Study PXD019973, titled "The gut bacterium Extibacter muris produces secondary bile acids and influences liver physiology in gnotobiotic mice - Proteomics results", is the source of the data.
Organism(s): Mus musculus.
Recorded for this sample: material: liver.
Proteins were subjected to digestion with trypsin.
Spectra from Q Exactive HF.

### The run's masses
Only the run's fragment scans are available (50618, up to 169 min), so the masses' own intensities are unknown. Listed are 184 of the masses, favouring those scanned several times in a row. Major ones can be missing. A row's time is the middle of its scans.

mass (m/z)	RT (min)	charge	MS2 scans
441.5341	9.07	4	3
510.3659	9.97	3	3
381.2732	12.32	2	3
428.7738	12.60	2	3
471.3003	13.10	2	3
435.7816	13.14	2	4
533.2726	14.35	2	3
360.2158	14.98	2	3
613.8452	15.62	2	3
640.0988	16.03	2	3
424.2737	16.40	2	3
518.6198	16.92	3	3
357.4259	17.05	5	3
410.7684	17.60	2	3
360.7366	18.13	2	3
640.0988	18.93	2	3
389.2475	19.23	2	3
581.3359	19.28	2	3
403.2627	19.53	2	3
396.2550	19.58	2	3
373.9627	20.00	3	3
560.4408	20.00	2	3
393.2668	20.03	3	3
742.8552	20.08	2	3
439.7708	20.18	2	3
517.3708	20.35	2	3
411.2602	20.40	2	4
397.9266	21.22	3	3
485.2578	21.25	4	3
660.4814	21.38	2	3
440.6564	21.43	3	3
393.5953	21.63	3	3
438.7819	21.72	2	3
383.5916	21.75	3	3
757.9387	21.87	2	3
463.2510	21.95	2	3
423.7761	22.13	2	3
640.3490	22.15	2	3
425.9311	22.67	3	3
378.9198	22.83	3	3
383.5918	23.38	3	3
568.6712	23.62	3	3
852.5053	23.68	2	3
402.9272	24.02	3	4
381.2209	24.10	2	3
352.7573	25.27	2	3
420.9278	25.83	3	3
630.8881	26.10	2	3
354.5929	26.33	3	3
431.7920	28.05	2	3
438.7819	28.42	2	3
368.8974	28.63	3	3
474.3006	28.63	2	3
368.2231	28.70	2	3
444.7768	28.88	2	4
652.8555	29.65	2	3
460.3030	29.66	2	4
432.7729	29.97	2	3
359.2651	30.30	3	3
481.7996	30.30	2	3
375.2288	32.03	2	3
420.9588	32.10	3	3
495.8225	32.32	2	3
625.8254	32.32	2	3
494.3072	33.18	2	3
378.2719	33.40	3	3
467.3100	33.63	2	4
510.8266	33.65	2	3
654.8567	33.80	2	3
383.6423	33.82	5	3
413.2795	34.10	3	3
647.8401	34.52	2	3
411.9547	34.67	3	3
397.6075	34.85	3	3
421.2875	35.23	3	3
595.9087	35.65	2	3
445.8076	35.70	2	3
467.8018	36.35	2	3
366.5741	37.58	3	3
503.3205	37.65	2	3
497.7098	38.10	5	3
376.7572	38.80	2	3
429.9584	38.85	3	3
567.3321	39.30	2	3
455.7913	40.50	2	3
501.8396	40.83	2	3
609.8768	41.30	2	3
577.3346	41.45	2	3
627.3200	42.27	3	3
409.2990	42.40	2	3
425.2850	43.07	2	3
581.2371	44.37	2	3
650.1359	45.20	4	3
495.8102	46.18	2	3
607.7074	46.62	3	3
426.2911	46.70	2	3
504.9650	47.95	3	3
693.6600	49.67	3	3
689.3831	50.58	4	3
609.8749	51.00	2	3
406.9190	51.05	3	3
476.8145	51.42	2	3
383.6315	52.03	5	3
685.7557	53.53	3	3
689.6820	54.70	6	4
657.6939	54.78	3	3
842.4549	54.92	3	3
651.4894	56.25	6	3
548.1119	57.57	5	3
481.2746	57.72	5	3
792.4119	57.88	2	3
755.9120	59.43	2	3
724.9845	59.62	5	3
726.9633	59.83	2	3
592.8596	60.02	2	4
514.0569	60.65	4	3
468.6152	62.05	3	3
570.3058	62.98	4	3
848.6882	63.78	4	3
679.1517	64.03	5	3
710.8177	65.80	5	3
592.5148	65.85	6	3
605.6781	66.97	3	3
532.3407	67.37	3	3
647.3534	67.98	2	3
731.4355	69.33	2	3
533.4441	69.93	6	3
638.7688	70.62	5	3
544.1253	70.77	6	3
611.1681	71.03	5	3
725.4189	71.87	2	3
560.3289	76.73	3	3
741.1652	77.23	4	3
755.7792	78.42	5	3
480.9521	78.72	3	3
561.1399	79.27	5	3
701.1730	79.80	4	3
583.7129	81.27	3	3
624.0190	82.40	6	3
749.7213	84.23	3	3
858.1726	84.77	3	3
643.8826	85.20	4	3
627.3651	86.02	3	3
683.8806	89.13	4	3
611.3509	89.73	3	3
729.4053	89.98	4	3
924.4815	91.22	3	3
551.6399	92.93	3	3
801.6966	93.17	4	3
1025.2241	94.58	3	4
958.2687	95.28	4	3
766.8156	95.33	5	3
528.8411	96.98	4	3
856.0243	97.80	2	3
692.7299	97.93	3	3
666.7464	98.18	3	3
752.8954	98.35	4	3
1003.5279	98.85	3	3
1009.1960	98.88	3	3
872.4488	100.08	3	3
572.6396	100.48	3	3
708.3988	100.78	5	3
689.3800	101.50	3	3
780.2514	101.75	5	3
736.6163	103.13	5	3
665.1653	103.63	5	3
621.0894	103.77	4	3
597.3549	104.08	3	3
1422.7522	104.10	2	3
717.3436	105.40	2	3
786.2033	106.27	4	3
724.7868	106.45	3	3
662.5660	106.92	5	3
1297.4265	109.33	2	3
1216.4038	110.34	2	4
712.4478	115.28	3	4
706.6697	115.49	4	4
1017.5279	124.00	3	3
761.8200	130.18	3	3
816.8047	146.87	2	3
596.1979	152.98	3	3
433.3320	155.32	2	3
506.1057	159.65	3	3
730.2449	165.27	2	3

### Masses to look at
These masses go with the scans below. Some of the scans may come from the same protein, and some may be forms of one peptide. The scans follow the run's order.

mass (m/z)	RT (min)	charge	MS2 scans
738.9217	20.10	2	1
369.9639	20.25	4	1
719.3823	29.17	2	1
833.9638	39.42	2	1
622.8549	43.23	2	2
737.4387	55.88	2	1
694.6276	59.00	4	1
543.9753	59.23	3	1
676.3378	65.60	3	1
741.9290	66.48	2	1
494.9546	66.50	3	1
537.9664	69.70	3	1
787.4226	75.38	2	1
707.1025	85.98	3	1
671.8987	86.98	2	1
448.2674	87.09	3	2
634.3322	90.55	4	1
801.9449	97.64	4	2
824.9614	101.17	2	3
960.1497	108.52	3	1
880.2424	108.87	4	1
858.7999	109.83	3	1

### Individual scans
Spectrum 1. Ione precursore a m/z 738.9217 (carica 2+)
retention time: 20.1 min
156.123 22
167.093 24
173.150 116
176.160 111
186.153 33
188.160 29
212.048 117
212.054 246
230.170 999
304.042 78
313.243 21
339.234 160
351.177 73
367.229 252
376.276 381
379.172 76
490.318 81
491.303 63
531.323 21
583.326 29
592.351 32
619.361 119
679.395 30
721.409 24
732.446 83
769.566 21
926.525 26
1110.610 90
Fragment matches: [(376.276, "y1"), (490.318, "y2"), (619.361, "y3"), (732.446, "y4"), (926.525, "y6"), (1110.610, "y8"), (367.229, "b1"), (339.234, "a1"), (379.172, "internal PSGH"), (230.170, "tag ion")]
Interpretation: [+229.1629]-HPSGHLENK[+229.1629] (firm)
From: Alpha-aminoadipic semialdehyde synthase, mitochondrial (Aass, Q99K67)

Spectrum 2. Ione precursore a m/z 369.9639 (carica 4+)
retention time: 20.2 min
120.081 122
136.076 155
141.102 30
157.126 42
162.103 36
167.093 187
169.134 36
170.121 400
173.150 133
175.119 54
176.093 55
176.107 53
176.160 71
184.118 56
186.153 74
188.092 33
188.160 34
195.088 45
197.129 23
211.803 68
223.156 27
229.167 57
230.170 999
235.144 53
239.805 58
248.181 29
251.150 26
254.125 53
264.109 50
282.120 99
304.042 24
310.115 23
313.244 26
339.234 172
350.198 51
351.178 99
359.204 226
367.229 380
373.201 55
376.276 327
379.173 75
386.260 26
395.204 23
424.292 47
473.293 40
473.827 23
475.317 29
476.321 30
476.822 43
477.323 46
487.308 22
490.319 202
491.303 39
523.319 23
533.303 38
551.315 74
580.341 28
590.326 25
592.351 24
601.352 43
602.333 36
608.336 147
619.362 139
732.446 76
The same neutral mass as scan 1, in a different charge state and at about the same time. The peaks in common include that scan's b1, y1, y2, y3 and y4.
Fragment matches: [(376.276, "y1"), (490.319, "y2"), (619.362, "y3"), (732.446, "y4"), (367.229, "b1"), (184.118, "b1++"), (551.315, "b3"), (608.336, "b4"), (373.201, "b5++"), (473.293, "y2-NH3"), (601.352, "y3-H2O"), (602.333, "y3-NH3"), (533.303, "b3-H2O"), (590.326, "b4-H2O"), (339.234, "a1"), (523.319, "a3"), (580.341, "a4"), (264.109, "internal SGH-H2O"), (282.120, "internal SGH"), (379.173, "internal PSGH"), (395.204, "internal SGHL"), (230.170, "tag ion")]
Interpretation: [+229.1629]-HPSGHLENK[+229.1629] (firm)
From: Alpha-aminoadipic semialdehyde synthase, mitochondrial (Aass, Q99K67)

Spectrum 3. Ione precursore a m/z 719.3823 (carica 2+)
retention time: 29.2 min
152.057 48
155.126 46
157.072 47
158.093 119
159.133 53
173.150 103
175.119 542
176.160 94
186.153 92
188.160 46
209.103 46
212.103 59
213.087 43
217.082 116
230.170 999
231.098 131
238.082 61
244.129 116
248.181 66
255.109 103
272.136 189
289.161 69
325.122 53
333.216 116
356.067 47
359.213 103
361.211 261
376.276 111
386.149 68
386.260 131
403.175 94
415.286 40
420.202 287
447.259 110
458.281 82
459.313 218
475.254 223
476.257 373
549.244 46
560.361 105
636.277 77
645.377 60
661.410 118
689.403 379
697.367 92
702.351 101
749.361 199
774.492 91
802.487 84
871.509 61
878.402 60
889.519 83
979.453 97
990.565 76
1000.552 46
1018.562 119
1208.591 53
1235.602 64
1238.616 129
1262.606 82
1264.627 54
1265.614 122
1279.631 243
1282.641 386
Fragment matches: [(175.119, "y1"), (289.161, "y2"), (420.202, "y3"), (549.244, "y4"), (636.277, "y5"), (749.361, "y6"), (878.402, "y7"), (979.453, "y8"), (459.313, "b2"), (560.361, "b3"), (689.403, "b4"), (802.487, "b5"), (889.519, "b6"), (1018.562, "b7"), (158.093, "y1-NH3"), (272.136, "y2-NH3"), (403.175, "y3-NH3"), (871.509, "b6-H2O"), (1000.552, "b7-H2O"), (661.410, "a4"), (774.492, "a5"), (990.565, "a7"), (230.170, "tag ion")]
Interpretation: TK[+229.1629]TEISEMNR (firm)
From: Keratin, type II cytoskeletal 8 (Krt8, P11679) (or a close relative)

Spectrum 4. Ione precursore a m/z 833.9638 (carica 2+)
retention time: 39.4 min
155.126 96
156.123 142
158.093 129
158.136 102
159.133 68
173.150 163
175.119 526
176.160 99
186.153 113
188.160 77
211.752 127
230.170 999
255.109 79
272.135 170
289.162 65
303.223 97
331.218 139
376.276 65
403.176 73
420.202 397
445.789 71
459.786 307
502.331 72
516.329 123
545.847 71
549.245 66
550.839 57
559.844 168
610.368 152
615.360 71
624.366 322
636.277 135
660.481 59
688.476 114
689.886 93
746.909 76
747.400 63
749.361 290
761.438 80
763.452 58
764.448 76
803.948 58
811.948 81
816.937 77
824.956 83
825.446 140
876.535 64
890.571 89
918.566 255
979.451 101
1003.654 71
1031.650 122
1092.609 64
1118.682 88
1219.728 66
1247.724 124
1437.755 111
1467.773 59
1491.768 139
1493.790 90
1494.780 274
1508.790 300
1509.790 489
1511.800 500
Relative to scan 3, this peptide measures about 229.16 Da heavier. The peaks in common include scan 3's y1, y2, y3, y4, y5, y6 and y8. Shifted by that mass: scan 3's b2 to 688.476, b4 to 918.566, b5 to 1031.650, b6 to 1118.682, b7 to 1247.724.
Fragment matches: [(175.119, "y1"), (289.162, "y2"), (420.202, "y3"), (549.245, "y4"), (636.277, "y5"), (749.361, "y6"), (979.451, "y8"), (331.218, "b1"), (688.476, "b2"), (918.566, "b4"), (1031.650, "b5"), (516.329, "b5++"), (1118.682, "b6"), (559.844, "b6++"), (1247.724, "b7"), (624.366, "b7++"), (689.886, "b8++"), (746.909, "b9++"), (158.093, "y1-NH3"), (272.135, "y2-NH3"), (403.176, "y3-NH3"), (550.839, "b6-H2O++"), (615.360, "b7-H2O++"), (303.223, "a1"), (660.481, "a2"), (890.571, "a4"), (1003.654, "a5"), (1219.728, "a7"), (824.956, "prec-H2O++"), (825.446, "prec-NH3++"), (230.170, "tag ion")]
Interpretation: [+229.1629]-TK[+229.1629]TEISEMNR (firm)
From: Keratin, type II cytoskeletal 8 (Krt8, P11679) (or a close relative)

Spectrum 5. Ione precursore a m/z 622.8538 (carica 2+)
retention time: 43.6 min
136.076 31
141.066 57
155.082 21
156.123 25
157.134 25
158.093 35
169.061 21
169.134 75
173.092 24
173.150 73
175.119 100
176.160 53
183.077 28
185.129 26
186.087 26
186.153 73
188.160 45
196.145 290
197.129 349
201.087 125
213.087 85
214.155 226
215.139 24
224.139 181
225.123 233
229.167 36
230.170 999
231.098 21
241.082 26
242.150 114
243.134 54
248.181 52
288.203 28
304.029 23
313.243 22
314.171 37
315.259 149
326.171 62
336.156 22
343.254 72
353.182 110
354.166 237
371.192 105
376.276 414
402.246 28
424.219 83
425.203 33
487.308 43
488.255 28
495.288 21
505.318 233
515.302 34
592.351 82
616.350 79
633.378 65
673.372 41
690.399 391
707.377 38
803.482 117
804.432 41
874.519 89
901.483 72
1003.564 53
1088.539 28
Fragment matches: [(376.276, "y1"), (505.318, "y2"), (633.378, "y3"), (690.399, "y4"), (803.482, "y5"), (402.246, "y5++"), (874.519, "y6"), (1003.564, "y7"), (242.150, "b2"), (371.192, "b3"), (487.308, "y2-H2O"), (616.350, "y3-NH3"), (673.372, "y4-NH3"), (224.139, "b2-H2O"), (225.123, "b2-NH3"), (353.182, "b3-H2O"), (354.166, "b3-NH3"), (424.219, "b4-H2O"), (425.203, "b4-NH3"), (214.155, "a2"), (157.134, "internal AL-CO"), (158.093, "internal GQ-CO"), (173.092, "internal EA-CO"), (183.077, "internal EA-H2O"), (185.129, "internal AL"), (186.087, "internal GQ"), (201.087, "internal EA"), (215.139, "internal LE-CO"), (243.134, "internal LE"), (314.171, "internal LEA"), (230.170, "tag ion")]
Interpretation: QLEALGQEK[+229.1629] (firm)
From: Keratin, type II cytoskeletal 8 (Krt8, P11679) (or a close relative)

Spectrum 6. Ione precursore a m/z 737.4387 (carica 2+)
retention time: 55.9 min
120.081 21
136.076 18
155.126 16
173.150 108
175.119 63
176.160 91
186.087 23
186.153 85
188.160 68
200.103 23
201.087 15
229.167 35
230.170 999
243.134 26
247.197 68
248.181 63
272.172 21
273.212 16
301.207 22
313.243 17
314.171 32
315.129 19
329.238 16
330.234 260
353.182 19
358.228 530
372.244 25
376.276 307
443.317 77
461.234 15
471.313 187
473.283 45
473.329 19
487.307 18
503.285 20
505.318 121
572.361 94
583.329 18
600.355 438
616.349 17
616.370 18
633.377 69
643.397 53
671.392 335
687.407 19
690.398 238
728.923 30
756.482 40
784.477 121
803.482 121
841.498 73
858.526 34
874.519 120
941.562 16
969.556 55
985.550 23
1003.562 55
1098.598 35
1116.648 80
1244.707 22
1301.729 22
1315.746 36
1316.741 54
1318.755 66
Relative to scan 5, the neutral mass is about 229.17 Da heavier. The peaks in common include scan 5's y1, y2, y3, y4, y5, y6 and y7. Moved by the same mass: scan 5's b2 to 471.313, b3 to 600.355.
Fragment matches: [(376.276, "y1"), (505.318, "y2"), (633.377, "y3"), (690.398, "y4"), (803.482, "y5"), (874.519, "y6"), (1003.562, "y7"), (1116.648, "y8"), (358.228, "b1"), (471.313, "b2"), (600.355, "b3"), (671.392, "b4"), (784.477, "b5"), (841.498, "b6"), (969.556, "b7"), (1098.598, "b8"), (487.307, "y2-H2O"), (616.349, "y3-NH3"), (985.550, "y7-H2O"), (583.329, "b3-NH3"), (330.234, "a1"), (443.317, "a2"), (572.361, "a3"), (643.397, "a4"), (756.482, "a5"), (941.562, "a7"), (728.923, "prec-NH3++"), (186.087, "internal GQ"), (201.087, "internal EA"), (243.134, "internal LE"), (314.171, "internal LEA"), (315.129, "internal GQE"), (230.170, "tag ion")]
Interpretation: [+229.1629]-QLEALGQEK[+229.1629] (firm)
From: Keratin, type II cytoskeletal 8 (Krt8, P11679) (or a close relative)

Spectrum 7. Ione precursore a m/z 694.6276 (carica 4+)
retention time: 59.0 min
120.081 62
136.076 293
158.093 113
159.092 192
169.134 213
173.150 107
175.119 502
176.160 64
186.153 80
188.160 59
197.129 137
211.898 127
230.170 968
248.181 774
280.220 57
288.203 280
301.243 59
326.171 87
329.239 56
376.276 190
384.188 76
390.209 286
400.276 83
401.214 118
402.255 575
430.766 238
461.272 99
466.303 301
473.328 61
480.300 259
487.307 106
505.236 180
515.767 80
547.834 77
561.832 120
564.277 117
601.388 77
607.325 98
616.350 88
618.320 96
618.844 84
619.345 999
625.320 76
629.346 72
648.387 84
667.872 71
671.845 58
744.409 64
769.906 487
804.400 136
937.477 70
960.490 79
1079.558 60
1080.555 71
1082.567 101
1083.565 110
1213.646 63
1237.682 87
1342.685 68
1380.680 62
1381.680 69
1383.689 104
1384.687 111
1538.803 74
Fragment matches: [(175.119, "y1"), (401.214, "y3"), (564.277, "y4"), (461.272, "y5++"), (1213.646, "y7"), (607.325, "y7++"), (1342.685, "y8"), (671.845, "y8++"), (1538.803, "y10"), (769.906, "y10++"), (402.255, "b3++"), (430.766, "b4++"), (480.300, "b5++"), (561.832, "b6++"), (1237.682, "b7"), (619.345, "b7++"), (667.872, "b8++"), (158.093, "y1-NH3"), (384.188, "y3-NH3"), (169.134, "internal PV-CO"), (197.129, "internal PV"), (326.171, "internal PVE"), (487.307, "internal EK[+229.1629]"), (136.076, "imm(Y)"), (230.170, "tag ion")]
Interpretation: [+229.1629]-K[+229.1629]TDGVYDPVEYEK[+229.1629]YPER (firm)
From: Alpha-aminoadipic semialdehyde synthase, mitochondrial (Aass, Q99K67)

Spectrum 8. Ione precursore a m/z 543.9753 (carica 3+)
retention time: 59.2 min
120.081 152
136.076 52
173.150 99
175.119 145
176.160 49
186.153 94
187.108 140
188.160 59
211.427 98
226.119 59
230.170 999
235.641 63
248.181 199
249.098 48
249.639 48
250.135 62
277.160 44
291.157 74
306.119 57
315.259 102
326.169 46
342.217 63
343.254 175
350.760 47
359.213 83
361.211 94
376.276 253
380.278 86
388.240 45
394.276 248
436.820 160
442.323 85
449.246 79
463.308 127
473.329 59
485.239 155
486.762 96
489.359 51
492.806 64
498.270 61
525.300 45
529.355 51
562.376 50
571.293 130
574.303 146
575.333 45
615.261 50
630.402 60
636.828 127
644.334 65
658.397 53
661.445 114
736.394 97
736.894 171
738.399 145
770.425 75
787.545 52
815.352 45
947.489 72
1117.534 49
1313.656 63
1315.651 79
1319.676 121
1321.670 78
Fragment matches: [(376.276, "y1"), (463.308, "y2"), (562.376, "y3"), (661.445, "y4"), (486.762, "y7++"), (644.334, "y10++"), (343.254, "b1"), (442.323, "b2"), (529.355, "b3"), (658.397, "b4"), (315.259, "a1"), (630.402, "a4"), (230.170, "tag ion")]
Interpretation: [+229.1629]-LVSESSDVVSK[+229.1629] with a sodium ion in place of a proton (+21.982 Da); the site is not settled (good)
From: Keratin, type II cytoskeletal 8 (Krt8, P11679) (or a close relative)

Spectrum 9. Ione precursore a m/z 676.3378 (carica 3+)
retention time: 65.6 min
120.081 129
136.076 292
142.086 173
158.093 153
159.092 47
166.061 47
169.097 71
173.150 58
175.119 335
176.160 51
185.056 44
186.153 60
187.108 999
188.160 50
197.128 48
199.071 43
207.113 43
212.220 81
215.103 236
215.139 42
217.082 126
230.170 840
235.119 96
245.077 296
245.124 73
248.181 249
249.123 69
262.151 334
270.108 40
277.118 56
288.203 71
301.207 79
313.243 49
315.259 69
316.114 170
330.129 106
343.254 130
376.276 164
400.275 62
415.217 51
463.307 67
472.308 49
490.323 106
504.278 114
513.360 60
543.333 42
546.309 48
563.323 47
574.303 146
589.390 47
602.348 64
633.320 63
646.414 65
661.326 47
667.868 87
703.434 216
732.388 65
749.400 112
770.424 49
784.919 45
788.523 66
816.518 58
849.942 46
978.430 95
Fragment matches: [(175.119, "y1"), (262.151, "y2"), (504.278, "y4"), (633.320, "y5"), (732.388, "y6"), (602.348, "y8++"), (667.868, "y9++"), (749.400, "y10++"), (784.919, "y11++"), (215.103, "b2"), (330.129, "b3"), (158.093, "y1-NH3"), (245.124, "y2-NH3"), (187.108, "a2"), (316.114, "internal DEA"), (136.076, "imm(Y)"), (230.170, "tag ion")]
Interpretation: DVDEAYMNK[+229.1629]VELESR (firm)
From: Keratin, type II cytoskeletal 8 (Krt8, P11679) (or a close relative)

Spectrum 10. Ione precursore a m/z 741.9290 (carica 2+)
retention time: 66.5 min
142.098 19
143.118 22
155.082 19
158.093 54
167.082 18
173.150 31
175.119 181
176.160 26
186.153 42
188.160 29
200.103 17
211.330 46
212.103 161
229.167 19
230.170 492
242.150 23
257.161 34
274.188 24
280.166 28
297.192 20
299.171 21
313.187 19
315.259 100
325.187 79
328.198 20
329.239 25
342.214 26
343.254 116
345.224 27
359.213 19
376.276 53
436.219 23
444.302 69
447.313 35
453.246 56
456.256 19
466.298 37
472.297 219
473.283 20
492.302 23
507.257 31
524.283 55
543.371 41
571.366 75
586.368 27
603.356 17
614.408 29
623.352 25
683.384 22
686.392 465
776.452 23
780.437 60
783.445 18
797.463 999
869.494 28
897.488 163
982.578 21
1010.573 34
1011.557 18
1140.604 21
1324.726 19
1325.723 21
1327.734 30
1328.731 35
Fragment matches: [(175.119, "y1"), (274.188, "y2"), (345.224, "y3"), (473.283, "y4"), (586.368, "y5"), (797.463, "y7"), (1011.557, "y9"), (1140.604, "y10"), (343.254, "b1"), (472.297, "b2"), (571.366, "b3"), (686.392, "b4"), (783.445, "b5"), (897.488, "b6"), (1010.573, "b7"), (158.093, "y1-NH3"), (257.161, "y2-NH3"), (328.198, "y3-NH3"), (456.256, "y4-NH3"), (683.384, "y6-NH3"), (780.437, "y7-NH3"), (315.259, "a1"), (444.302, "a2"), (543.371, "a3"), (869.494, "a6"), (982.578, "a7"), (200.103, "internal QA"), (212.103, "internal PN"), (242.150, "internal IQ"), (299.171, "internal QAV"), (313.187, "internal IQA"), (325.187, "internal PNI"), (453.246, "internal PNIQ"), (524.283, "internal PNIQA"), (623.352, "internal PNIQAV"), (230.170, "tag ion")]
Interpretation: [+229.1629]-LEVDPNIQAVR (firm)
From: Keratin, type II cytoskeletal 8 (Krt8, P11679) (or a close relative)

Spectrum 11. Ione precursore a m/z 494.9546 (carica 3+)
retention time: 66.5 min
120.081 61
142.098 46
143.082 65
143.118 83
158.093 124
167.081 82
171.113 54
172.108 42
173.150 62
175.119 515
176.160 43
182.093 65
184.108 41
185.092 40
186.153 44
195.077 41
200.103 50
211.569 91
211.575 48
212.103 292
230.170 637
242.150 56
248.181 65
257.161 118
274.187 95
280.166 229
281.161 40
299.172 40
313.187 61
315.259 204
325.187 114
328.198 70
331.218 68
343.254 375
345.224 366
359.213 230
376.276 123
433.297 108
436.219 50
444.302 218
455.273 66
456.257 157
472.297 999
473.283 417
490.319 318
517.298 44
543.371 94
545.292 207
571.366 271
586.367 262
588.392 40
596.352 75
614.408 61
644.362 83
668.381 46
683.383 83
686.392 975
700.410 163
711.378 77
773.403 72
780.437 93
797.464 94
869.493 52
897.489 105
The same neutral mass as scan 10, at another charge and at about the same time. Shared peaks include that scan's b4, b6, y1, y2, y3, y4, y5 and y7.
Fragment matches: [(175.119, "y1"), (274.187, "y2"), (345.224, "y3"), (473.283, "y4"), (586.367, "y5"), (700.410, "y6"), (797.464, "y7"), (343.254, "b1"), (472.297, "b2"), (571.366, "b3"), (686.392, "b4"), (897.489, "b6"), (158.093, "y1-NH3"), (257.161, "y2-NH3"), (328.198, "y3-NH3"), (455.273, "y4-H2O"), (456.257, "y4-NH3"), (683.383, "y6-NH3"), (780.437, "y7-NH3"), (668.381, "b4-H2O"), (315.259, "a1"), (444.302, "a2"), (543.371, "a3"), (869.493, "a6"), (143.118, "internal AV-CO"), (171.113, "internal AV"), (172.108, "internal QA-CO"), (184.108, "internal PN-CO"), (200.103, "internal QA"), (212.103, "internal PN"), (242.150, "internal IQ"), (299.172, "internal QAV"), (313.187, "internal IQA"), (325.187, "internal PNI"), (230.170, "tag ion")]
Interpretation: [+229.1629]-LEVDPNIQAVR (firm)
From: Keratin, type II cytoskeletal 8 (Krt8, P11679) (or a close relative)

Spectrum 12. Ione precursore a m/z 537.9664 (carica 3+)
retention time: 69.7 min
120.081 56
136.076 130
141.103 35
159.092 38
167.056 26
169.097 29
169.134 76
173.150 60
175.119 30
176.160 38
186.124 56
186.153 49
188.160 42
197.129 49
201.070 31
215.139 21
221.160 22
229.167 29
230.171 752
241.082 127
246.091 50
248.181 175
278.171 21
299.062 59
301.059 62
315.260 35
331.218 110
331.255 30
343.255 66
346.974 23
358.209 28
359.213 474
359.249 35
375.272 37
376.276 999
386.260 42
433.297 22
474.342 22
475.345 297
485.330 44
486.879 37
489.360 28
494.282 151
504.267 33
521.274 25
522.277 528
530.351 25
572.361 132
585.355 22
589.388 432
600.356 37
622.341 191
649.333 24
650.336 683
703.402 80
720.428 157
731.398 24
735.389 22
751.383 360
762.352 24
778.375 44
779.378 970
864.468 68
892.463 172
Fragment matches: [(376.276, "y1"), (475.345, "y2"), (589.388, "y3"), (720.428, "y4"), (359.213, "b1"), (522.277, "b2"), (650.336, "b3"), (779.378, "b4"), (892.463, "b5"), (359.249, "y1-NH3"), (572.361, "y3-NH3"), (703.402, "y4-NH3"), (504.267, "b2-H2O"), (762.352, "b4-NH3"), (331.218, "a1"), (494.282, "a2"), (622.341, "a3"), (751.383, "a4"), (864.468, "a5"), (246.091, "internal MN"), (136.076, "imm(Y)"), (230.171, "tag ion")]
Interpretation: [+229.1629]-EYQELMNVK[+229.1629] (firm)
From: Keratin, type II cytoskeletal 8 (Krt8, P11679) (or a close relative)

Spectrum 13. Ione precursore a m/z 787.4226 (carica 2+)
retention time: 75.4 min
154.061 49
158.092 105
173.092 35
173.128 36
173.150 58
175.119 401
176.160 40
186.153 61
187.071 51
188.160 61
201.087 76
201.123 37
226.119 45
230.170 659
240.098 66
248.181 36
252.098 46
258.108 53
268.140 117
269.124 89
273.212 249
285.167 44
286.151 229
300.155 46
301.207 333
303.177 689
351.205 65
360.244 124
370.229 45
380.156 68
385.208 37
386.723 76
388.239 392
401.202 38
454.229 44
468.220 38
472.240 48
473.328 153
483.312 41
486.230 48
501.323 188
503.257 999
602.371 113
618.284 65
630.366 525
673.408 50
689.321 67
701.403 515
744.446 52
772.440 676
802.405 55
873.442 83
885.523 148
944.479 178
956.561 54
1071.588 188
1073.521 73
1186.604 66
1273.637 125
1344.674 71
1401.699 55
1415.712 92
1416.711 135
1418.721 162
Fragment matches: [(175.119, "y1"), (303.177, "y2"), (503.257, "y4"), (618.284, "y5"), (689.321, "y6"), (802.405, "y7"), (873.442, "y8"), (944.479, "y9"), (1073.521, "y10"), (1186.604, "y11"), (1273.637, "y12"), (301.207, "b1"), (388.239, "b2"), (501.323, "b3"), (630.366, "b4"), (701.403, "b5"), (772.440, "b6"), (885.523, "b7"), (956.561, "b8"), (1071.588, "b9"), (158.092, "y1-NH3"), (285.167, "y2-H2O"), (286.151, "y2-NH3"), (486.230, "y4-NH3"), (370.229, "b2-H2O"), (483.312, "b3-H2O"), (273.212, "a1"), (360.244, "a2"), (473.328, "a3"), (602.371, "a4"), (673.408, "a5"), (744.446, "a6"), (173.092, "internal EA-CO"), (173.128, "internal SL-CO"), (187.071, "internal AD"), (201.087, "internal EA"), (201.123, "internal SL"), (240.098, "internal EQ-H2O"), (258.108, "internal EQ"), (300.155, "internal IAD"), (385.208, "internal LEAA"), (401.202, "internal SLEA"), (230.170, "tag ion")]
Interpretation: [+229.1629]-ASLEAAIADAEQR (firm)
From: Keratin, type II cytoskeletal 8 (Krt8, P11679) (or a close relative)

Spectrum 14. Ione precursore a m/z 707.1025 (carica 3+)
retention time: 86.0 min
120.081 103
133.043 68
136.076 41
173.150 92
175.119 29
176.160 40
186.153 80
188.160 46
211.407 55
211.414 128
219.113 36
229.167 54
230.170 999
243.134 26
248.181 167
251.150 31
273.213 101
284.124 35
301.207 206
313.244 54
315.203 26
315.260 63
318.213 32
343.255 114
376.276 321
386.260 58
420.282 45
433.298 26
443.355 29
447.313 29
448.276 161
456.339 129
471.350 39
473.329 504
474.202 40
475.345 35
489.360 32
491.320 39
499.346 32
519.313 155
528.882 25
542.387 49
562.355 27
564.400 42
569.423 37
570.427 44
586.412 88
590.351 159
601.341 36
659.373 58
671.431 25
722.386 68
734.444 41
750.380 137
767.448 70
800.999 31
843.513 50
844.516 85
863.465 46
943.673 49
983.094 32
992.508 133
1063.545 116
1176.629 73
Fragment matches: [(376.276, "y1"), (473.329, "y2"), (586.412, "y3"), (943.673, "y4"), (528.882, "y5++"), (564.400, "y6++"), (800.999, "y10++"), (301.207, "b1"), (448.276, "b2"), (519.313, "b3"), (590.351, "b4"), (750.380, "b5"), (863.465, "b6"), (992.508, "b7"), (1063.545, "b8"), (1176.629, "b9"), (767.448, "b10++"), (273.213, "a1"), (420.282, "a2"), (491.320, "a3"), (562.355, "a4"), (722.386, "a5"), (219.113, "internal FA"), (243.134, "internal LE"), (443.355, "internal IK[+229.1629]-CO"), (471.350, "internal IK[+229.1629]"), (474.202, "internal AC[+57.0215]LE"), (542.387, "internal AIK[+229.1629]"), (671.431, "internal EAIK[+229.1629]"), (120.081, "imm(F)"), (133.043, "imm(C(cam))"), (230.170, "tag ion")]
Interpretation: [+229.1629]-AFAAC[+57.0215]LEAIK[+229.1629]LPK[+229.1629] (firm)
From: Formimidoyltransferase-cyclodeaminase (Ftcd, Q91XD4)

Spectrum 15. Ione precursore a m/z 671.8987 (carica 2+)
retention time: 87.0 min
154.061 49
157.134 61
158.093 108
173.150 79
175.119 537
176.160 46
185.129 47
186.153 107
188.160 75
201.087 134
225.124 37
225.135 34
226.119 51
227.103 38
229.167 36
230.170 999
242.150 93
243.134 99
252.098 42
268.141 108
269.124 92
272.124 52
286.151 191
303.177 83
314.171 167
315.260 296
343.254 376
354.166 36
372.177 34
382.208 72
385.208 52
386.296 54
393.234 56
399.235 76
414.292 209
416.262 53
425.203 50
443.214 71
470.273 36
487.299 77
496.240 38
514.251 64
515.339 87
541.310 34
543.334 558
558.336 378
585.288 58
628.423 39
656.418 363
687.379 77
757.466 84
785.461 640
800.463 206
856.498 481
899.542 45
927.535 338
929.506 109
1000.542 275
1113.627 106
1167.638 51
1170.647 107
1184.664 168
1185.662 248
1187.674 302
Fragment matches: [(175.119, "y1"), (303.177, "y2"), (416.262, "y3"), (487.299, "y4"), (558.336, "y5"), (687.379, "y6"), (800.463, "y7"), (929.506, "y8"), (1000.542, "y9"), (343.254, "b1"), (414.292, "b2"), (543.334, "b3"), (656.418, "b4"), (785.461, "b5"), (856.498, "b6"), (927.535, "b7"), (158.093, "y1-NH3"), (286.151, "y2-NH3"), (399.235, "y3-NH3"), (470.273, "y4-NH3"), (541.310, "y5-NH3"), (315.260, "a1"), (386.296, "a2"), (515.339, "a3"), (628.423, "a4"), (757.466, "a5"), (899.542, "a7"), (157.134, "internal AL-CO"), (185.129, "internal AL"), (201.087, "internal AE"), (225.124, "internal EL-H2O"), (242.150, "internal LQ"), (243.134, "internal EL"), (272.124, "internal EAA"), (314.171, "internal AEL"), (354.166, "internal ELE-H2O"), (372.177, "internal ELE"), (385.208, "internal LEAA"), (443.214, "internal AELE"), (230.170, "tag ion")]
Interpretation: [+229.1629]-LAELEAALQR (firm)
From: Keratin, type II cytoskeletal 8 (Krt8, P11679) (or a close relative)

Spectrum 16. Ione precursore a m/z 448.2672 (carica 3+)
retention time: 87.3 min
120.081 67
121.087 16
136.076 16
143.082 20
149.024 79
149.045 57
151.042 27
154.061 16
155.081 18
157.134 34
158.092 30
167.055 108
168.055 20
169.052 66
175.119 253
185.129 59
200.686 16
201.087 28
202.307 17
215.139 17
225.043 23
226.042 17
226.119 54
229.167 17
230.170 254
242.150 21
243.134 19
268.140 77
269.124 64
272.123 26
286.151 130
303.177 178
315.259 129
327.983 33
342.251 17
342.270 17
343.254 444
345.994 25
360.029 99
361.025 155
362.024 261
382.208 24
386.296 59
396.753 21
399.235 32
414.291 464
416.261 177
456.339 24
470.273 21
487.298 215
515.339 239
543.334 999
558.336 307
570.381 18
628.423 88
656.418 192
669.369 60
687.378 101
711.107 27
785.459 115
The same neutral mass as scan 15, in a different charge state and at about the same time. Recurring here: that scan's b4, b5, y1, y2, y3, y4, y5 and y6.
Fragment matches: [(175.119, "y1"), (303.177, "y2"), (416.261, "y3"), (487.298, "y4"), (558.336, "y5"), (687.378, "y6"), (343.254, "b1"), (414.291, "b2"), (543.334, "b3"), (656.418, "b4"), (785.459, "b5"), (158.092, "y1-NH3"), (286.151, "y2-NH3"), (399.235, "y3-NH3"), (470.273, "y4-NH3"), (669.369, "y6-H2O"), (315.259, "a1"), (386.296, "a2"), (515.339, "a3"), (628.423, "a4"), (143.082, "internal AA"), (157.134, "internal AL-CO"), (185.129, "internal AL"), (201.087, "internal AE"), (215.139, "internal EL-CO"), (242.150, "internal LQ"), (243.134, "internal EL"), (272.123, "internal EAA"), (230.170, "tag ion")]
Interpretation: [+229.1629]-LAELEAALQR (firm)
From: Keratin, type II cytoskeletal 8 (Krt8, P11679) (or a close relative)

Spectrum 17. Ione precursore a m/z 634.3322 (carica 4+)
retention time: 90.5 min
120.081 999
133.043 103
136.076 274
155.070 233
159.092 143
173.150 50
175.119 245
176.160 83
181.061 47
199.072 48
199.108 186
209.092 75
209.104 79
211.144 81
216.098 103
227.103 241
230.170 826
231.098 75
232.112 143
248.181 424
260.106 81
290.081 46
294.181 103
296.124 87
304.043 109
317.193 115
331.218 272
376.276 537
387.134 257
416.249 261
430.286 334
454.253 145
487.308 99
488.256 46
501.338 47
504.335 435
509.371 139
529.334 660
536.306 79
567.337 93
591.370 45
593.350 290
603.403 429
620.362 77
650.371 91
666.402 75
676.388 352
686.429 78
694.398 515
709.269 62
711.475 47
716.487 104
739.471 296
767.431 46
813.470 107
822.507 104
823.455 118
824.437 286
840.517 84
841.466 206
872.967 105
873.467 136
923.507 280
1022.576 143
Fragment matches: [(175.119, "y1"), (317.193, "y3"), (454.253, "y4"), (567.337, "y5"), (824.437, "y8"), (923.507, "y9"), (1022.576, "y10"), (331.218, "b1"), (430.286, "b2"), (593.350, "b3"), (694.398, "b4"), (841.466, "b5"), (676.388, "b4-H2O"), (823.455, "b5-H2O"), (666.402, "a4"), (813.470, "a5"), (387.134, "internal PEC[+57.0215]"), (120.081, "imm(F)"), (133.043, "imm(C(cam))"), (136.076, "imm(Y)"), (230.170, "tag ion")]
Interpretation: [+229.1629]-TVYTFVGQPEC[+57.0215]VVEGALHAAR isolated at M+1 (firm)
From: Formimidoyltransferase-cyclodeaminase (Ftcd, Q91XD4)

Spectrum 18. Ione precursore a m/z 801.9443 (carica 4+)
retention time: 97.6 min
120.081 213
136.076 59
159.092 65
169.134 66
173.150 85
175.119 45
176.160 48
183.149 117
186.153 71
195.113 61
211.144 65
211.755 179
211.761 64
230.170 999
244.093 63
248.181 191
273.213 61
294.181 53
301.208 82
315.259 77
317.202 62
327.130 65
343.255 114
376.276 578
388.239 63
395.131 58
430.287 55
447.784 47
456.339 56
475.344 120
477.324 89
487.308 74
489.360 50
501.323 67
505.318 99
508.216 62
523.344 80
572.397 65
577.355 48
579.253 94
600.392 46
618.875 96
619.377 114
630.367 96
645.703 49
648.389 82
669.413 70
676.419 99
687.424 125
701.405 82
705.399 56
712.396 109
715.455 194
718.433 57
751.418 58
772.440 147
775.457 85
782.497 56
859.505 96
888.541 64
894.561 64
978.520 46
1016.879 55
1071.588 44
Compared with scan 13, the neutral mass is about 1630.92 Da heavier. The peaks in common include scan 13's b1, b2, b3, b4, b5, b6 and b9.
Fragment matches: [(376.276, "y1"), (477.324, "y2"), (676.419, "y4"), (301.208, "b1"), (388.239, "b2"), (501.323, "b3"), (630.367, "b4"), (701.405, "b5"), (772.440, "b6"), (1071.588, "b9"), (273.213, "a1"), (230.170, "tag ion")]
Interpretation: [+229.1629]-ASLEAAIADAEQRGEMAIK[+229.1629]DAQTK[+229.1629] (good)
From: Keratin, type II cytoskeletal 8 (Krt8, P11679) (or a close relative)

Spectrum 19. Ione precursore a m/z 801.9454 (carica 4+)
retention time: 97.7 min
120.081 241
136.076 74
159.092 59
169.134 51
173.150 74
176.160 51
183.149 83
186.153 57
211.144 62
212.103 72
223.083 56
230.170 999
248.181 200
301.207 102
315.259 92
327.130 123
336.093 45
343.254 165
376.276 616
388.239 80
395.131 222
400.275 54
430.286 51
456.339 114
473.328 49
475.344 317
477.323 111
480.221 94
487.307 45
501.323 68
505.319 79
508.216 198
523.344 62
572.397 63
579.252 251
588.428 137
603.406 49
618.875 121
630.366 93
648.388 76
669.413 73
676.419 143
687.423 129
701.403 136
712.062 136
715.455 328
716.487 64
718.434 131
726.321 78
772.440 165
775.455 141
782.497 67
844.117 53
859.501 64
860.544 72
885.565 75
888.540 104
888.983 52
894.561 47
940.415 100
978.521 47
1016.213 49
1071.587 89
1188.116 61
Same precursor as scan 18 and at about the same time. Recurring here: scan 18's b3, b4, b5, b6, b9, y1, y2 and y4.
Fragment matches: [(376.276, "y1"), (477.323, "y2"), (676.419, "y4"), (712.062, "y15+++"), (301.207, "b1"), (388.239, "b2"), (501.323, "b3"), (630.366, "b4"), (701.403, "b5"), (772.440, "b6"), (1071.587, "b9"), (473.328, "a3"), (230.170, "tag ion")]
Interpretation: [+229.1629]-ASLEAAIADAEQRGEMAIK[+229.1629]DAQTK[+229.1629] (good)
From: Keratin, type II cytoskeletal 8 (Krt8, P11679) (or a close relative)

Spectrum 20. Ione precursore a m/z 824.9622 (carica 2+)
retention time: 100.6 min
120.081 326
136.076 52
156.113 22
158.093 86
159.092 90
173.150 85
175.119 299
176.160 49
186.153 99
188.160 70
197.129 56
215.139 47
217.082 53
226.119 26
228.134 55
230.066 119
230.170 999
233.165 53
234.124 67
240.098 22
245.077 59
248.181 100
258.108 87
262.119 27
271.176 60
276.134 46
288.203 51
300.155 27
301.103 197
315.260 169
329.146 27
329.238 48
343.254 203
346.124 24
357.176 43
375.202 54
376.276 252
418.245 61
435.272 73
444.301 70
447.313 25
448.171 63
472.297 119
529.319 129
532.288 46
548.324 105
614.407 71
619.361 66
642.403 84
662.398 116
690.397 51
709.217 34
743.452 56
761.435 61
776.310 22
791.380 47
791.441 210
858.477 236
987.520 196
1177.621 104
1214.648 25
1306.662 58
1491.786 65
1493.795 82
Fragment matches: [(175.119, "y1"), (288.203, "y2"), (435.272, "y3"), (662.398, "y5"), (791.441, "y6"), (1177.621, "y10"), (1306.662, "y11"), (343.254, "b1"), (472.297, "b2"), (529.319, "b3"), (642.403, "b4"), (743.452, "b5"), (858.477, "b6"), (987.520, "b7"), (1214.648, "b9"), (158.093, "y1-NH3"), (271.176, "y2-NH3"), (418.245, "y3-NH3"), (532.288, "y4-NH3"), (315.260, "a1"), (444.301, "a2"), (614.407, "a4"), (197.129, "internal LT-H2O"), (215.139, "internal LT"), (217.082, "internal TD"), (228.134, "internal IN"), (234.124, "internal NF-CO"), (245.077, "internal DE"), (262.119, "internal NF"), (300.155, "internal EGL"), (346.124, "internal TDE"), (357.176, "internal EIN"), (375.202, "internal INF"), (120.081, "imm(F)"), (230.170, "tag ion")]
Interpretation: [+229.1629]-LEGLTDEINFLR (firm)
From: Keratin, type II cytoskeletal 8 (Krt8, P11679) (or a close relative)

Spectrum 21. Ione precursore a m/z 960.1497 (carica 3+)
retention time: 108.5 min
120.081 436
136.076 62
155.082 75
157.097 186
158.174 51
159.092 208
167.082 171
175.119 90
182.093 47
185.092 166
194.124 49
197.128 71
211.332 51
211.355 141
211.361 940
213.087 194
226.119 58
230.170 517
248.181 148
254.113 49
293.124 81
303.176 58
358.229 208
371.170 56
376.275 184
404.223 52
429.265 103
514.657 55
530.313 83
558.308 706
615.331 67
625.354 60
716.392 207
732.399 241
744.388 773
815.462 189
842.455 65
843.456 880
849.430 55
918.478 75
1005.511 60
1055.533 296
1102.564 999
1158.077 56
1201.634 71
Fragment matches: [(175.119, "y1"), (303.176, "y3"), (404.223, "y4"), (732.399, "y8"), (918.478, "y9"), (1005.511, "y10"), (1102.564, "y11"), (1201.634, "y12"), (358.229, "b1"), (429.265, "b2"), (558.308, "b3"), (744.388, "b4"), (843.456, "b5"), (1055.533, "b7"), (530.313, "a3"), (716.392, "a4"), (815.462, "a5"), (155.082, "internal GP"), (157.097, "internal PS-CO"), (167.082, "internal PS-H2O"), (185.092, "internal PS"), (197.128, "internal VP"), (213.087, "internal PD"), (371.170, "internal PSW"), (120.081, "imm(F)"), (159.092, "imm(W)"), (230.170, "tag ion")]
Interpretation: [+229.1629]-QAEWVPDFGPSSFVPSWGATVTGAR (firm)
From: Formimidoyltransferase-cyclodeaminase (Ftcd, Q91XD4)

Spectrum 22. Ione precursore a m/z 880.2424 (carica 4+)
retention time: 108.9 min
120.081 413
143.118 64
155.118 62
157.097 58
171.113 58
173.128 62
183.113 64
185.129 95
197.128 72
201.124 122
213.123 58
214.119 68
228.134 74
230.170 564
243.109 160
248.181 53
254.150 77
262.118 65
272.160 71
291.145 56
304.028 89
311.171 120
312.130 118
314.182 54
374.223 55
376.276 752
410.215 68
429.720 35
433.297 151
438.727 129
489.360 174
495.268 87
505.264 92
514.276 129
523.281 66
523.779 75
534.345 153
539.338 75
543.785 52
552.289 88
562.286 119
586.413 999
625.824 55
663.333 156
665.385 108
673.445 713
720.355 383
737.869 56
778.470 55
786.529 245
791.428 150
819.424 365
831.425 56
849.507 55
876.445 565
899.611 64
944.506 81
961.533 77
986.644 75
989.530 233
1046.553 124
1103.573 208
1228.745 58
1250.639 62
Fragment matches: [(376.276, "y1"), (489.360, "y2"), (586.413, "y3"), (673.445, "y4"), (786.529, "y5"), (899.611, "y6"), (986.644, "y7"), (1228.745, "y9"), (374.223, "b2"), (505.264, "b3"), (562.286, "b4"), (663.333, "b5"), (720.355, "b6"), (819.424, "b7"), (876.445, "b8"), (989.530, "b9"), (1046.553, "b10"), (1103.573, "b11"), (1250.639, "b12"), (791.428, "a7"), (961.533, "a9"), (143.118, "internal GL-CO"), (157.097, "internal GV"), (171.113, "internal GL"), (173.128, "internal VT-CO"), (183.113, "internal VT-H2O"), (201.124, "internal VT"), (214.119, "internal VN"), (228.134, "internal GLG"), (243.109, "internal NQ"), (254.150, "internal GIT-H2O"), (262.118, "internal GGF"), (272.160, "internal GIT"), (120.081, "imm(F)"), (230.170, "tag ion")]
Interpretation: [+229.1629]-GSMGTGVGLGGFGGAGVGGITAVTVNQSLLSPLK[+229.1629] (firm)
From: Keratin, type II cytoskeletal 8 (Krt8, P11679) (or a close relative)

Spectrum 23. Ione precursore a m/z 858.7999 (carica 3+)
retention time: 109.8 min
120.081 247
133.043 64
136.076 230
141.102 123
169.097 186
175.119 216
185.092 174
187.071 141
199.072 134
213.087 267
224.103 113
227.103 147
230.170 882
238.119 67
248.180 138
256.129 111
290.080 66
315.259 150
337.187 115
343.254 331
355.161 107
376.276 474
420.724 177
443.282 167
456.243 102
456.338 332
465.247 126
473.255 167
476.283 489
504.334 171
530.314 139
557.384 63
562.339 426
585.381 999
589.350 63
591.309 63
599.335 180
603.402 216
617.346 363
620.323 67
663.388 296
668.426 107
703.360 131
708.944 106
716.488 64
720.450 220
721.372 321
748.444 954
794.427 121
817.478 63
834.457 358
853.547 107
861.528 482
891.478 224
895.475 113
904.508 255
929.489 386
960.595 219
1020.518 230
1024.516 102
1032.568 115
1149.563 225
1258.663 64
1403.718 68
Fragment matches: [(175.119, "y1"), (476.283, "y4"), (591.309, "y5"), (817.478, "y7"), (904.508, "y8"), (1032.568, "y9"), (1258.663, "y11"), (343.254, "b1"), (456.338, "b2"), (585.381, "b3"), (748.444, "b4"), (861.528, "b5"), (960.595, "b6"), (315.259, "a1"), (557.384, "a3"), (720.450, "a4"), (355.161, "internal PEQ"), (136.076, "imm(Y)"), (230.170, "tag ion")]
Interpretation: [+229.1629]-IIEYLVPDSGPEQSLLDTSLR (firm)
From: Formimidoyltransferase-cyclodeaminase (Ftcd, Q91XD4)
Likely also present: [+229.1629]-NEFTLGEEC[+57.0215]ELETMTGEK[+229.1629] [z=3] - y1 376.276, b2 473.255, y3 562.339, b3 620.323, y4 663.388, b4 721.372, y5 794.427, b5 834.457, b6 891.478, y6 895.475, b7 1020.518, y7 1024.516, b8 1149.563

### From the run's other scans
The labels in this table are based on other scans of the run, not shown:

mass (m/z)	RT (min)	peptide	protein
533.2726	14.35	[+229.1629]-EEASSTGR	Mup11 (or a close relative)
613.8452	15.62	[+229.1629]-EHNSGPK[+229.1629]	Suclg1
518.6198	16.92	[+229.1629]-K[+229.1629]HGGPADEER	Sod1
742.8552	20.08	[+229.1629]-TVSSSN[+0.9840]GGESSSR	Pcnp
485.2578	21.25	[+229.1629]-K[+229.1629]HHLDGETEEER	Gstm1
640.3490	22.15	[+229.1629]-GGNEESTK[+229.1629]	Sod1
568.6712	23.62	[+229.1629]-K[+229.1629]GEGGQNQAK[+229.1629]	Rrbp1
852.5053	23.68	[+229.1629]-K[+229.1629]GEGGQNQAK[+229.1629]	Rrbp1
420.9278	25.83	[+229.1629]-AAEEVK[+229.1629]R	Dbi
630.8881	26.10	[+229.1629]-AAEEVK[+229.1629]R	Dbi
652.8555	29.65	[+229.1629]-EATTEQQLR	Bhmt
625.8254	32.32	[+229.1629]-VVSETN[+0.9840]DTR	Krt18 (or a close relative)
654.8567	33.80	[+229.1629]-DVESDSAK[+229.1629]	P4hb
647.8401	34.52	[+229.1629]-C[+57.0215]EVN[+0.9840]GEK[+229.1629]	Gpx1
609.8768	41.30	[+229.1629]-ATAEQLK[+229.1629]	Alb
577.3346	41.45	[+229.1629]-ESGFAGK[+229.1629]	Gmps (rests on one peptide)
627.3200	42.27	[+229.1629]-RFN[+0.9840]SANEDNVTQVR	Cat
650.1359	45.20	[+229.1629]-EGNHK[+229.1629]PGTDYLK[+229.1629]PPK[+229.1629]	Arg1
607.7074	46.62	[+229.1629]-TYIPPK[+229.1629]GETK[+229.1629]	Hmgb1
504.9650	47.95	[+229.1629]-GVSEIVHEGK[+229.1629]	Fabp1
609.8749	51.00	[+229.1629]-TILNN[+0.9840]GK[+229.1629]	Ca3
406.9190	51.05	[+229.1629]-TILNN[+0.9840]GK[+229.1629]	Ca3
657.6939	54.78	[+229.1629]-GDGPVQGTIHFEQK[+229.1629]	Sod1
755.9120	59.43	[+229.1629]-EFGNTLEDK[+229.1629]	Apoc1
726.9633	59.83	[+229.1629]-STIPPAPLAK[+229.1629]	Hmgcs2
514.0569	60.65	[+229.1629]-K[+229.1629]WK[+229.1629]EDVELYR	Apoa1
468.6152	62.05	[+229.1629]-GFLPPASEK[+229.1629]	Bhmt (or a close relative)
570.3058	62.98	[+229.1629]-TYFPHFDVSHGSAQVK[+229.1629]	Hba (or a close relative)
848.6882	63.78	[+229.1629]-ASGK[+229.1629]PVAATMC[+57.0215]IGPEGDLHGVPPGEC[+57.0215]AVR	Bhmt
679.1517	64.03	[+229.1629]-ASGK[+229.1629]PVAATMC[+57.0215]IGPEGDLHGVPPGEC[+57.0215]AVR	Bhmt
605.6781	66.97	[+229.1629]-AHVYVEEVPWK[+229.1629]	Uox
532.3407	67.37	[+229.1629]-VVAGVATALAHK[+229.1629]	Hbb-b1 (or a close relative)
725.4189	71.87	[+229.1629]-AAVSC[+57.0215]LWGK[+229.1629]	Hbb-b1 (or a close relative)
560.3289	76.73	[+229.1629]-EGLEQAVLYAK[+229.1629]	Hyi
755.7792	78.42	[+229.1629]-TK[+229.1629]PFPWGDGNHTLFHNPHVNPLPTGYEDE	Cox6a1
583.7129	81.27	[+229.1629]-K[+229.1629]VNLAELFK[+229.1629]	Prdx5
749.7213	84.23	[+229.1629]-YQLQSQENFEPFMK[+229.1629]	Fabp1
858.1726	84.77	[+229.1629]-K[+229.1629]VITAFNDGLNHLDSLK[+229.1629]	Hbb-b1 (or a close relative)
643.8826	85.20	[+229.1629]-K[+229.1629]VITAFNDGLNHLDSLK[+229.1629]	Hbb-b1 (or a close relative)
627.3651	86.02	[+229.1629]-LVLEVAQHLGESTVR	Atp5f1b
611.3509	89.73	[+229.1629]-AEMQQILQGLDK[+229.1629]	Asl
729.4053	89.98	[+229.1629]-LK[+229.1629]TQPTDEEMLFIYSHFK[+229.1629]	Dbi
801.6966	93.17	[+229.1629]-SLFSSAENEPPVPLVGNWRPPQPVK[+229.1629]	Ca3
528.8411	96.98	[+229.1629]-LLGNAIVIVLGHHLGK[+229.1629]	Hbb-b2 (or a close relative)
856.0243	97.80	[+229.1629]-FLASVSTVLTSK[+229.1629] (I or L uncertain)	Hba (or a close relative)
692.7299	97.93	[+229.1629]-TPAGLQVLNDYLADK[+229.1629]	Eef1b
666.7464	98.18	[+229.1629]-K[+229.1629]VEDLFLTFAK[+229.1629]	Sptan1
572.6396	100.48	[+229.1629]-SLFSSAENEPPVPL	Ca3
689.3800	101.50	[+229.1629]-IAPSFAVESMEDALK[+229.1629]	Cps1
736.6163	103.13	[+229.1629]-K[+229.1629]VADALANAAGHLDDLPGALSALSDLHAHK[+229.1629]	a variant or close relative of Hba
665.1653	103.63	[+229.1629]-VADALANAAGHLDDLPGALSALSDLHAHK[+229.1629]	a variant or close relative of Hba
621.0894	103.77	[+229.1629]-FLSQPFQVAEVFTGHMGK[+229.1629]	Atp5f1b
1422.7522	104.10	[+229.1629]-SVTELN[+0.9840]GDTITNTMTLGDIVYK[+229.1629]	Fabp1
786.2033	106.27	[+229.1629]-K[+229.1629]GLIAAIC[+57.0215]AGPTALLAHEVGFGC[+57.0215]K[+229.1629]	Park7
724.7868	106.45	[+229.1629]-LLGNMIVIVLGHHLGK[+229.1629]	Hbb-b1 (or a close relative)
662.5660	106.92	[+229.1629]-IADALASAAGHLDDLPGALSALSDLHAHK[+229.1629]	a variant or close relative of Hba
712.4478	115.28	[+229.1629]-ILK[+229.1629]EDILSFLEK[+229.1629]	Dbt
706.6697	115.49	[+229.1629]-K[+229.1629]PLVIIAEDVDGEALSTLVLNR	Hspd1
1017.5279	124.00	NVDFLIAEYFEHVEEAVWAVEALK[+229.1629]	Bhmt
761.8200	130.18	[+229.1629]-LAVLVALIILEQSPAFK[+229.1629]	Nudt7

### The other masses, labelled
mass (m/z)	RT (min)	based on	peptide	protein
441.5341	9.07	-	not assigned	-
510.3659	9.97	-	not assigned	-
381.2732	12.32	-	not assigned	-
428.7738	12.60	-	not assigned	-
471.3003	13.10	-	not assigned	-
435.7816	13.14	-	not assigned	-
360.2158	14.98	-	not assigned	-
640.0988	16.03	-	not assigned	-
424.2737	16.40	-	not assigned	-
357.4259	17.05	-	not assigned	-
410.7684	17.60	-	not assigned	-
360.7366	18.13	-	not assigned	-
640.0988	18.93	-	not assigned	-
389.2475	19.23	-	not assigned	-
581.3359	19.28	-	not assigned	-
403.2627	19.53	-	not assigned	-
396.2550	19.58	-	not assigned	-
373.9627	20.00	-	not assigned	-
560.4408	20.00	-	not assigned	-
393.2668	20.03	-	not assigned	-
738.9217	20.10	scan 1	[+229.1629]-HPSGHLENK[+229.1629]	Aass
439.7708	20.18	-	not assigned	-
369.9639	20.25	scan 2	[+229.1629]-HPSGHLENK[+229.1629]	Aass
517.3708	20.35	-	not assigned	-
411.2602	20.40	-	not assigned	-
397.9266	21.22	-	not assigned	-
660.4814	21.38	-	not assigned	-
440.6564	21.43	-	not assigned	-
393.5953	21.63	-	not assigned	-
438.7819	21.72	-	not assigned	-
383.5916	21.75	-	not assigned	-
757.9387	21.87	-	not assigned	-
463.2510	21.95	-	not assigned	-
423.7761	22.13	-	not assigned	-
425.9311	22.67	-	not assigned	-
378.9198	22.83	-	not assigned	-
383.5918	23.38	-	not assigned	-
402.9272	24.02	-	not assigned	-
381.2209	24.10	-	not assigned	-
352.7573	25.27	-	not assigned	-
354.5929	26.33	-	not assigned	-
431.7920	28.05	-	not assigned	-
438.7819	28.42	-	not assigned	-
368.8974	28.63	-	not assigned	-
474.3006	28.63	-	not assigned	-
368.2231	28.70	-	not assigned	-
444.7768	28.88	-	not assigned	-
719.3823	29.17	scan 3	TK[+229.1629]TEISEMNR	Krt8 (or a close relative)
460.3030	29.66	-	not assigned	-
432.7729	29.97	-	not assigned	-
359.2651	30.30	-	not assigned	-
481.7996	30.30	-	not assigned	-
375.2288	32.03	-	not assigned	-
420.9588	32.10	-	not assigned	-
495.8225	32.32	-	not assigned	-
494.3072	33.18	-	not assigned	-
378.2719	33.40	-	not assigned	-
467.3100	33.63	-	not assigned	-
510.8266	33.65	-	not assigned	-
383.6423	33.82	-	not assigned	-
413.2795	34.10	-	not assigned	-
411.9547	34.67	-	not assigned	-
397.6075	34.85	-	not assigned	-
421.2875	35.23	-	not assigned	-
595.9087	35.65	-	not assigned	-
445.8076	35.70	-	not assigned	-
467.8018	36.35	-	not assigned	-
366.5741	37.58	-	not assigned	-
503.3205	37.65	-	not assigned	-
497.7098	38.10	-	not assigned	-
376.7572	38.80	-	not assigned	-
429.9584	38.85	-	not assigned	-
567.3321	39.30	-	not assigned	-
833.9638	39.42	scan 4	[+229.1629]-TK[+229.1629]TEISEMNR	Krt8 (or a close relative)
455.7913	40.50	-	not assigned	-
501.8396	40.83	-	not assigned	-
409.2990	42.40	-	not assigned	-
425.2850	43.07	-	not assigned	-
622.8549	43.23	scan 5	QLEALGQEK[+229.1629]	Krt8 (or a close relative)
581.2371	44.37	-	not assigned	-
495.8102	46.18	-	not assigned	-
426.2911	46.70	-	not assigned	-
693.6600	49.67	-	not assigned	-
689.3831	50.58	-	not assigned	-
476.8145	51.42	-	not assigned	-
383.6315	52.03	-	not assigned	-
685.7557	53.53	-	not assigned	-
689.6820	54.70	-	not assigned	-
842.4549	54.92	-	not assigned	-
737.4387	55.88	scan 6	[+229.1629]-QLEALGQEK[+229.1629]	Krt8 (or a close relative)
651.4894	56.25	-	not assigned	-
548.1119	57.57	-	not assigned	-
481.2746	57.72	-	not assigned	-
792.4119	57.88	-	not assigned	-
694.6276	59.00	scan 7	[+229.1629]-K[+229.1629]TDGVYDPVEYEK[+229.1629]YPER	Aass
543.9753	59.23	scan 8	[+229.1629]-LVSESSDVVSK[+229.1629] with a sodium ion in place of a proton (+21.982 Da); the site is not settled	Krt8 (or a close relative)
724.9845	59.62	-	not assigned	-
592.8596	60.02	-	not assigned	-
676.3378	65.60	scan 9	DVDEAYMNK[+229.1629]VELESR	Krt8 (or a close relative)
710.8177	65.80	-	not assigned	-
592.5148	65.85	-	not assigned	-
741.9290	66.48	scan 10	[+229.1629]-LEVDPNIQAVR	Krt8 (or a close relative)
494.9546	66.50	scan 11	[+229.1629]-LEVDPNIQAVR	Krt8 (or a close relative)
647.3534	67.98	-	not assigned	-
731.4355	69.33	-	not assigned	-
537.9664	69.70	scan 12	[+229.1629]-EYQELMNVK[+229.1629]	Krt8 (or a close relative)
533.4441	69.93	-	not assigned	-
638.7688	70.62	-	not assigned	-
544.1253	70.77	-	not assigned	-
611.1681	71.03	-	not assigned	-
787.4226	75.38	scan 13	[+229.1629]-ASLEAAIADAEQR	Krt8 (or a close relative)
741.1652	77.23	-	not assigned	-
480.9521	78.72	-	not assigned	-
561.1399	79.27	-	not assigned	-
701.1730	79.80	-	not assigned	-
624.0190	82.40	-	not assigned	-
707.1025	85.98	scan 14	[+229.1629]-AFAAC[+57.0215]LEAIK[+229.1629]LPK[+229.1629]	Ftcd
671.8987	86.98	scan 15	[+229.1629]-LAELEAALQR	Krt8 (or a close relative)
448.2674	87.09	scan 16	[+229.1629]-LAELEAALQR	Krt8 (or a close relative)
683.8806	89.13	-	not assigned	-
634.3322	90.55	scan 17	[+229.1629]-TVYTFVGQPEC[+57.0215]VVEGALHAAR isolated at M+1	Ftcd
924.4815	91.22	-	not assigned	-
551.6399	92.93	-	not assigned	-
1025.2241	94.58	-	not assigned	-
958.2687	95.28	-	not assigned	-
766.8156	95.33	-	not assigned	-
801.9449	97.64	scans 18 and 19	[+229.1629]-ASLEAAIADAEQRGEMAIK[+229.1629]DAQTK[+229.1629]	Krt8 (or a close relative)
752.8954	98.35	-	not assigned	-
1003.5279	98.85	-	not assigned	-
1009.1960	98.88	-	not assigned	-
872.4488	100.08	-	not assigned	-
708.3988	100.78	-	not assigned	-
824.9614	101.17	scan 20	[+229.1629]-LEGLTDEINFLR	Krt8 (or a close relative)
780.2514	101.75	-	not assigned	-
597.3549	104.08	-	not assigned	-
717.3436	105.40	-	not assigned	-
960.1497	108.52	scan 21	[+229.1629]-QAEWVPDFGPSSFVPSWGATVTGAR	Ftcd
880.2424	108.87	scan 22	[+229.1629]-GSMGTGVGLGGFGGAGVGGITAVTVNQSLLSPLK[+229.1629]	Krt8 (or a close relative)
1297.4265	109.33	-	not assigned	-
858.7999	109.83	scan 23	[+229.1629]-IIEYLVPDSGPEQSLLDTSLR	Ftcd
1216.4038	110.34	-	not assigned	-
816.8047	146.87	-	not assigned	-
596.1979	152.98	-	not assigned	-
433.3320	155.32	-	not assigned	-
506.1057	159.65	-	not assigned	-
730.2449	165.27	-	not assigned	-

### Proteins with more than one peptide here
- Scans 1, 2 and 7: 2 peptides of Alpha-aminoadipic semialdehyde synthase, mitochondrial (Aass, Q99K67). These scans cover residues 274-290 and 846-854 of its 926 residues.
- Scans 3, 4, 5, 6, 8, 9, 10, 11, 12, 13, 15, 16, 18, 19, 20 and 22: 11 peptides of Keratin, type II cytoskeletal 8 (Krt8, P11679). These scans cover residues 50-94, 156-164, 205-231, 309-318, 335-368, 379-387 and 480-490 of its 490 residues. 1 of the peptides could also come from a close relative.
- Scans 14, 17, 21 and 23: 4 peptides of Formimidoyltransferase-cyclodeaminase (Ftcd, Q91XD4). These scans cover residues 47-67, 155-179, 321-341 and 415-427 of its 541 residues.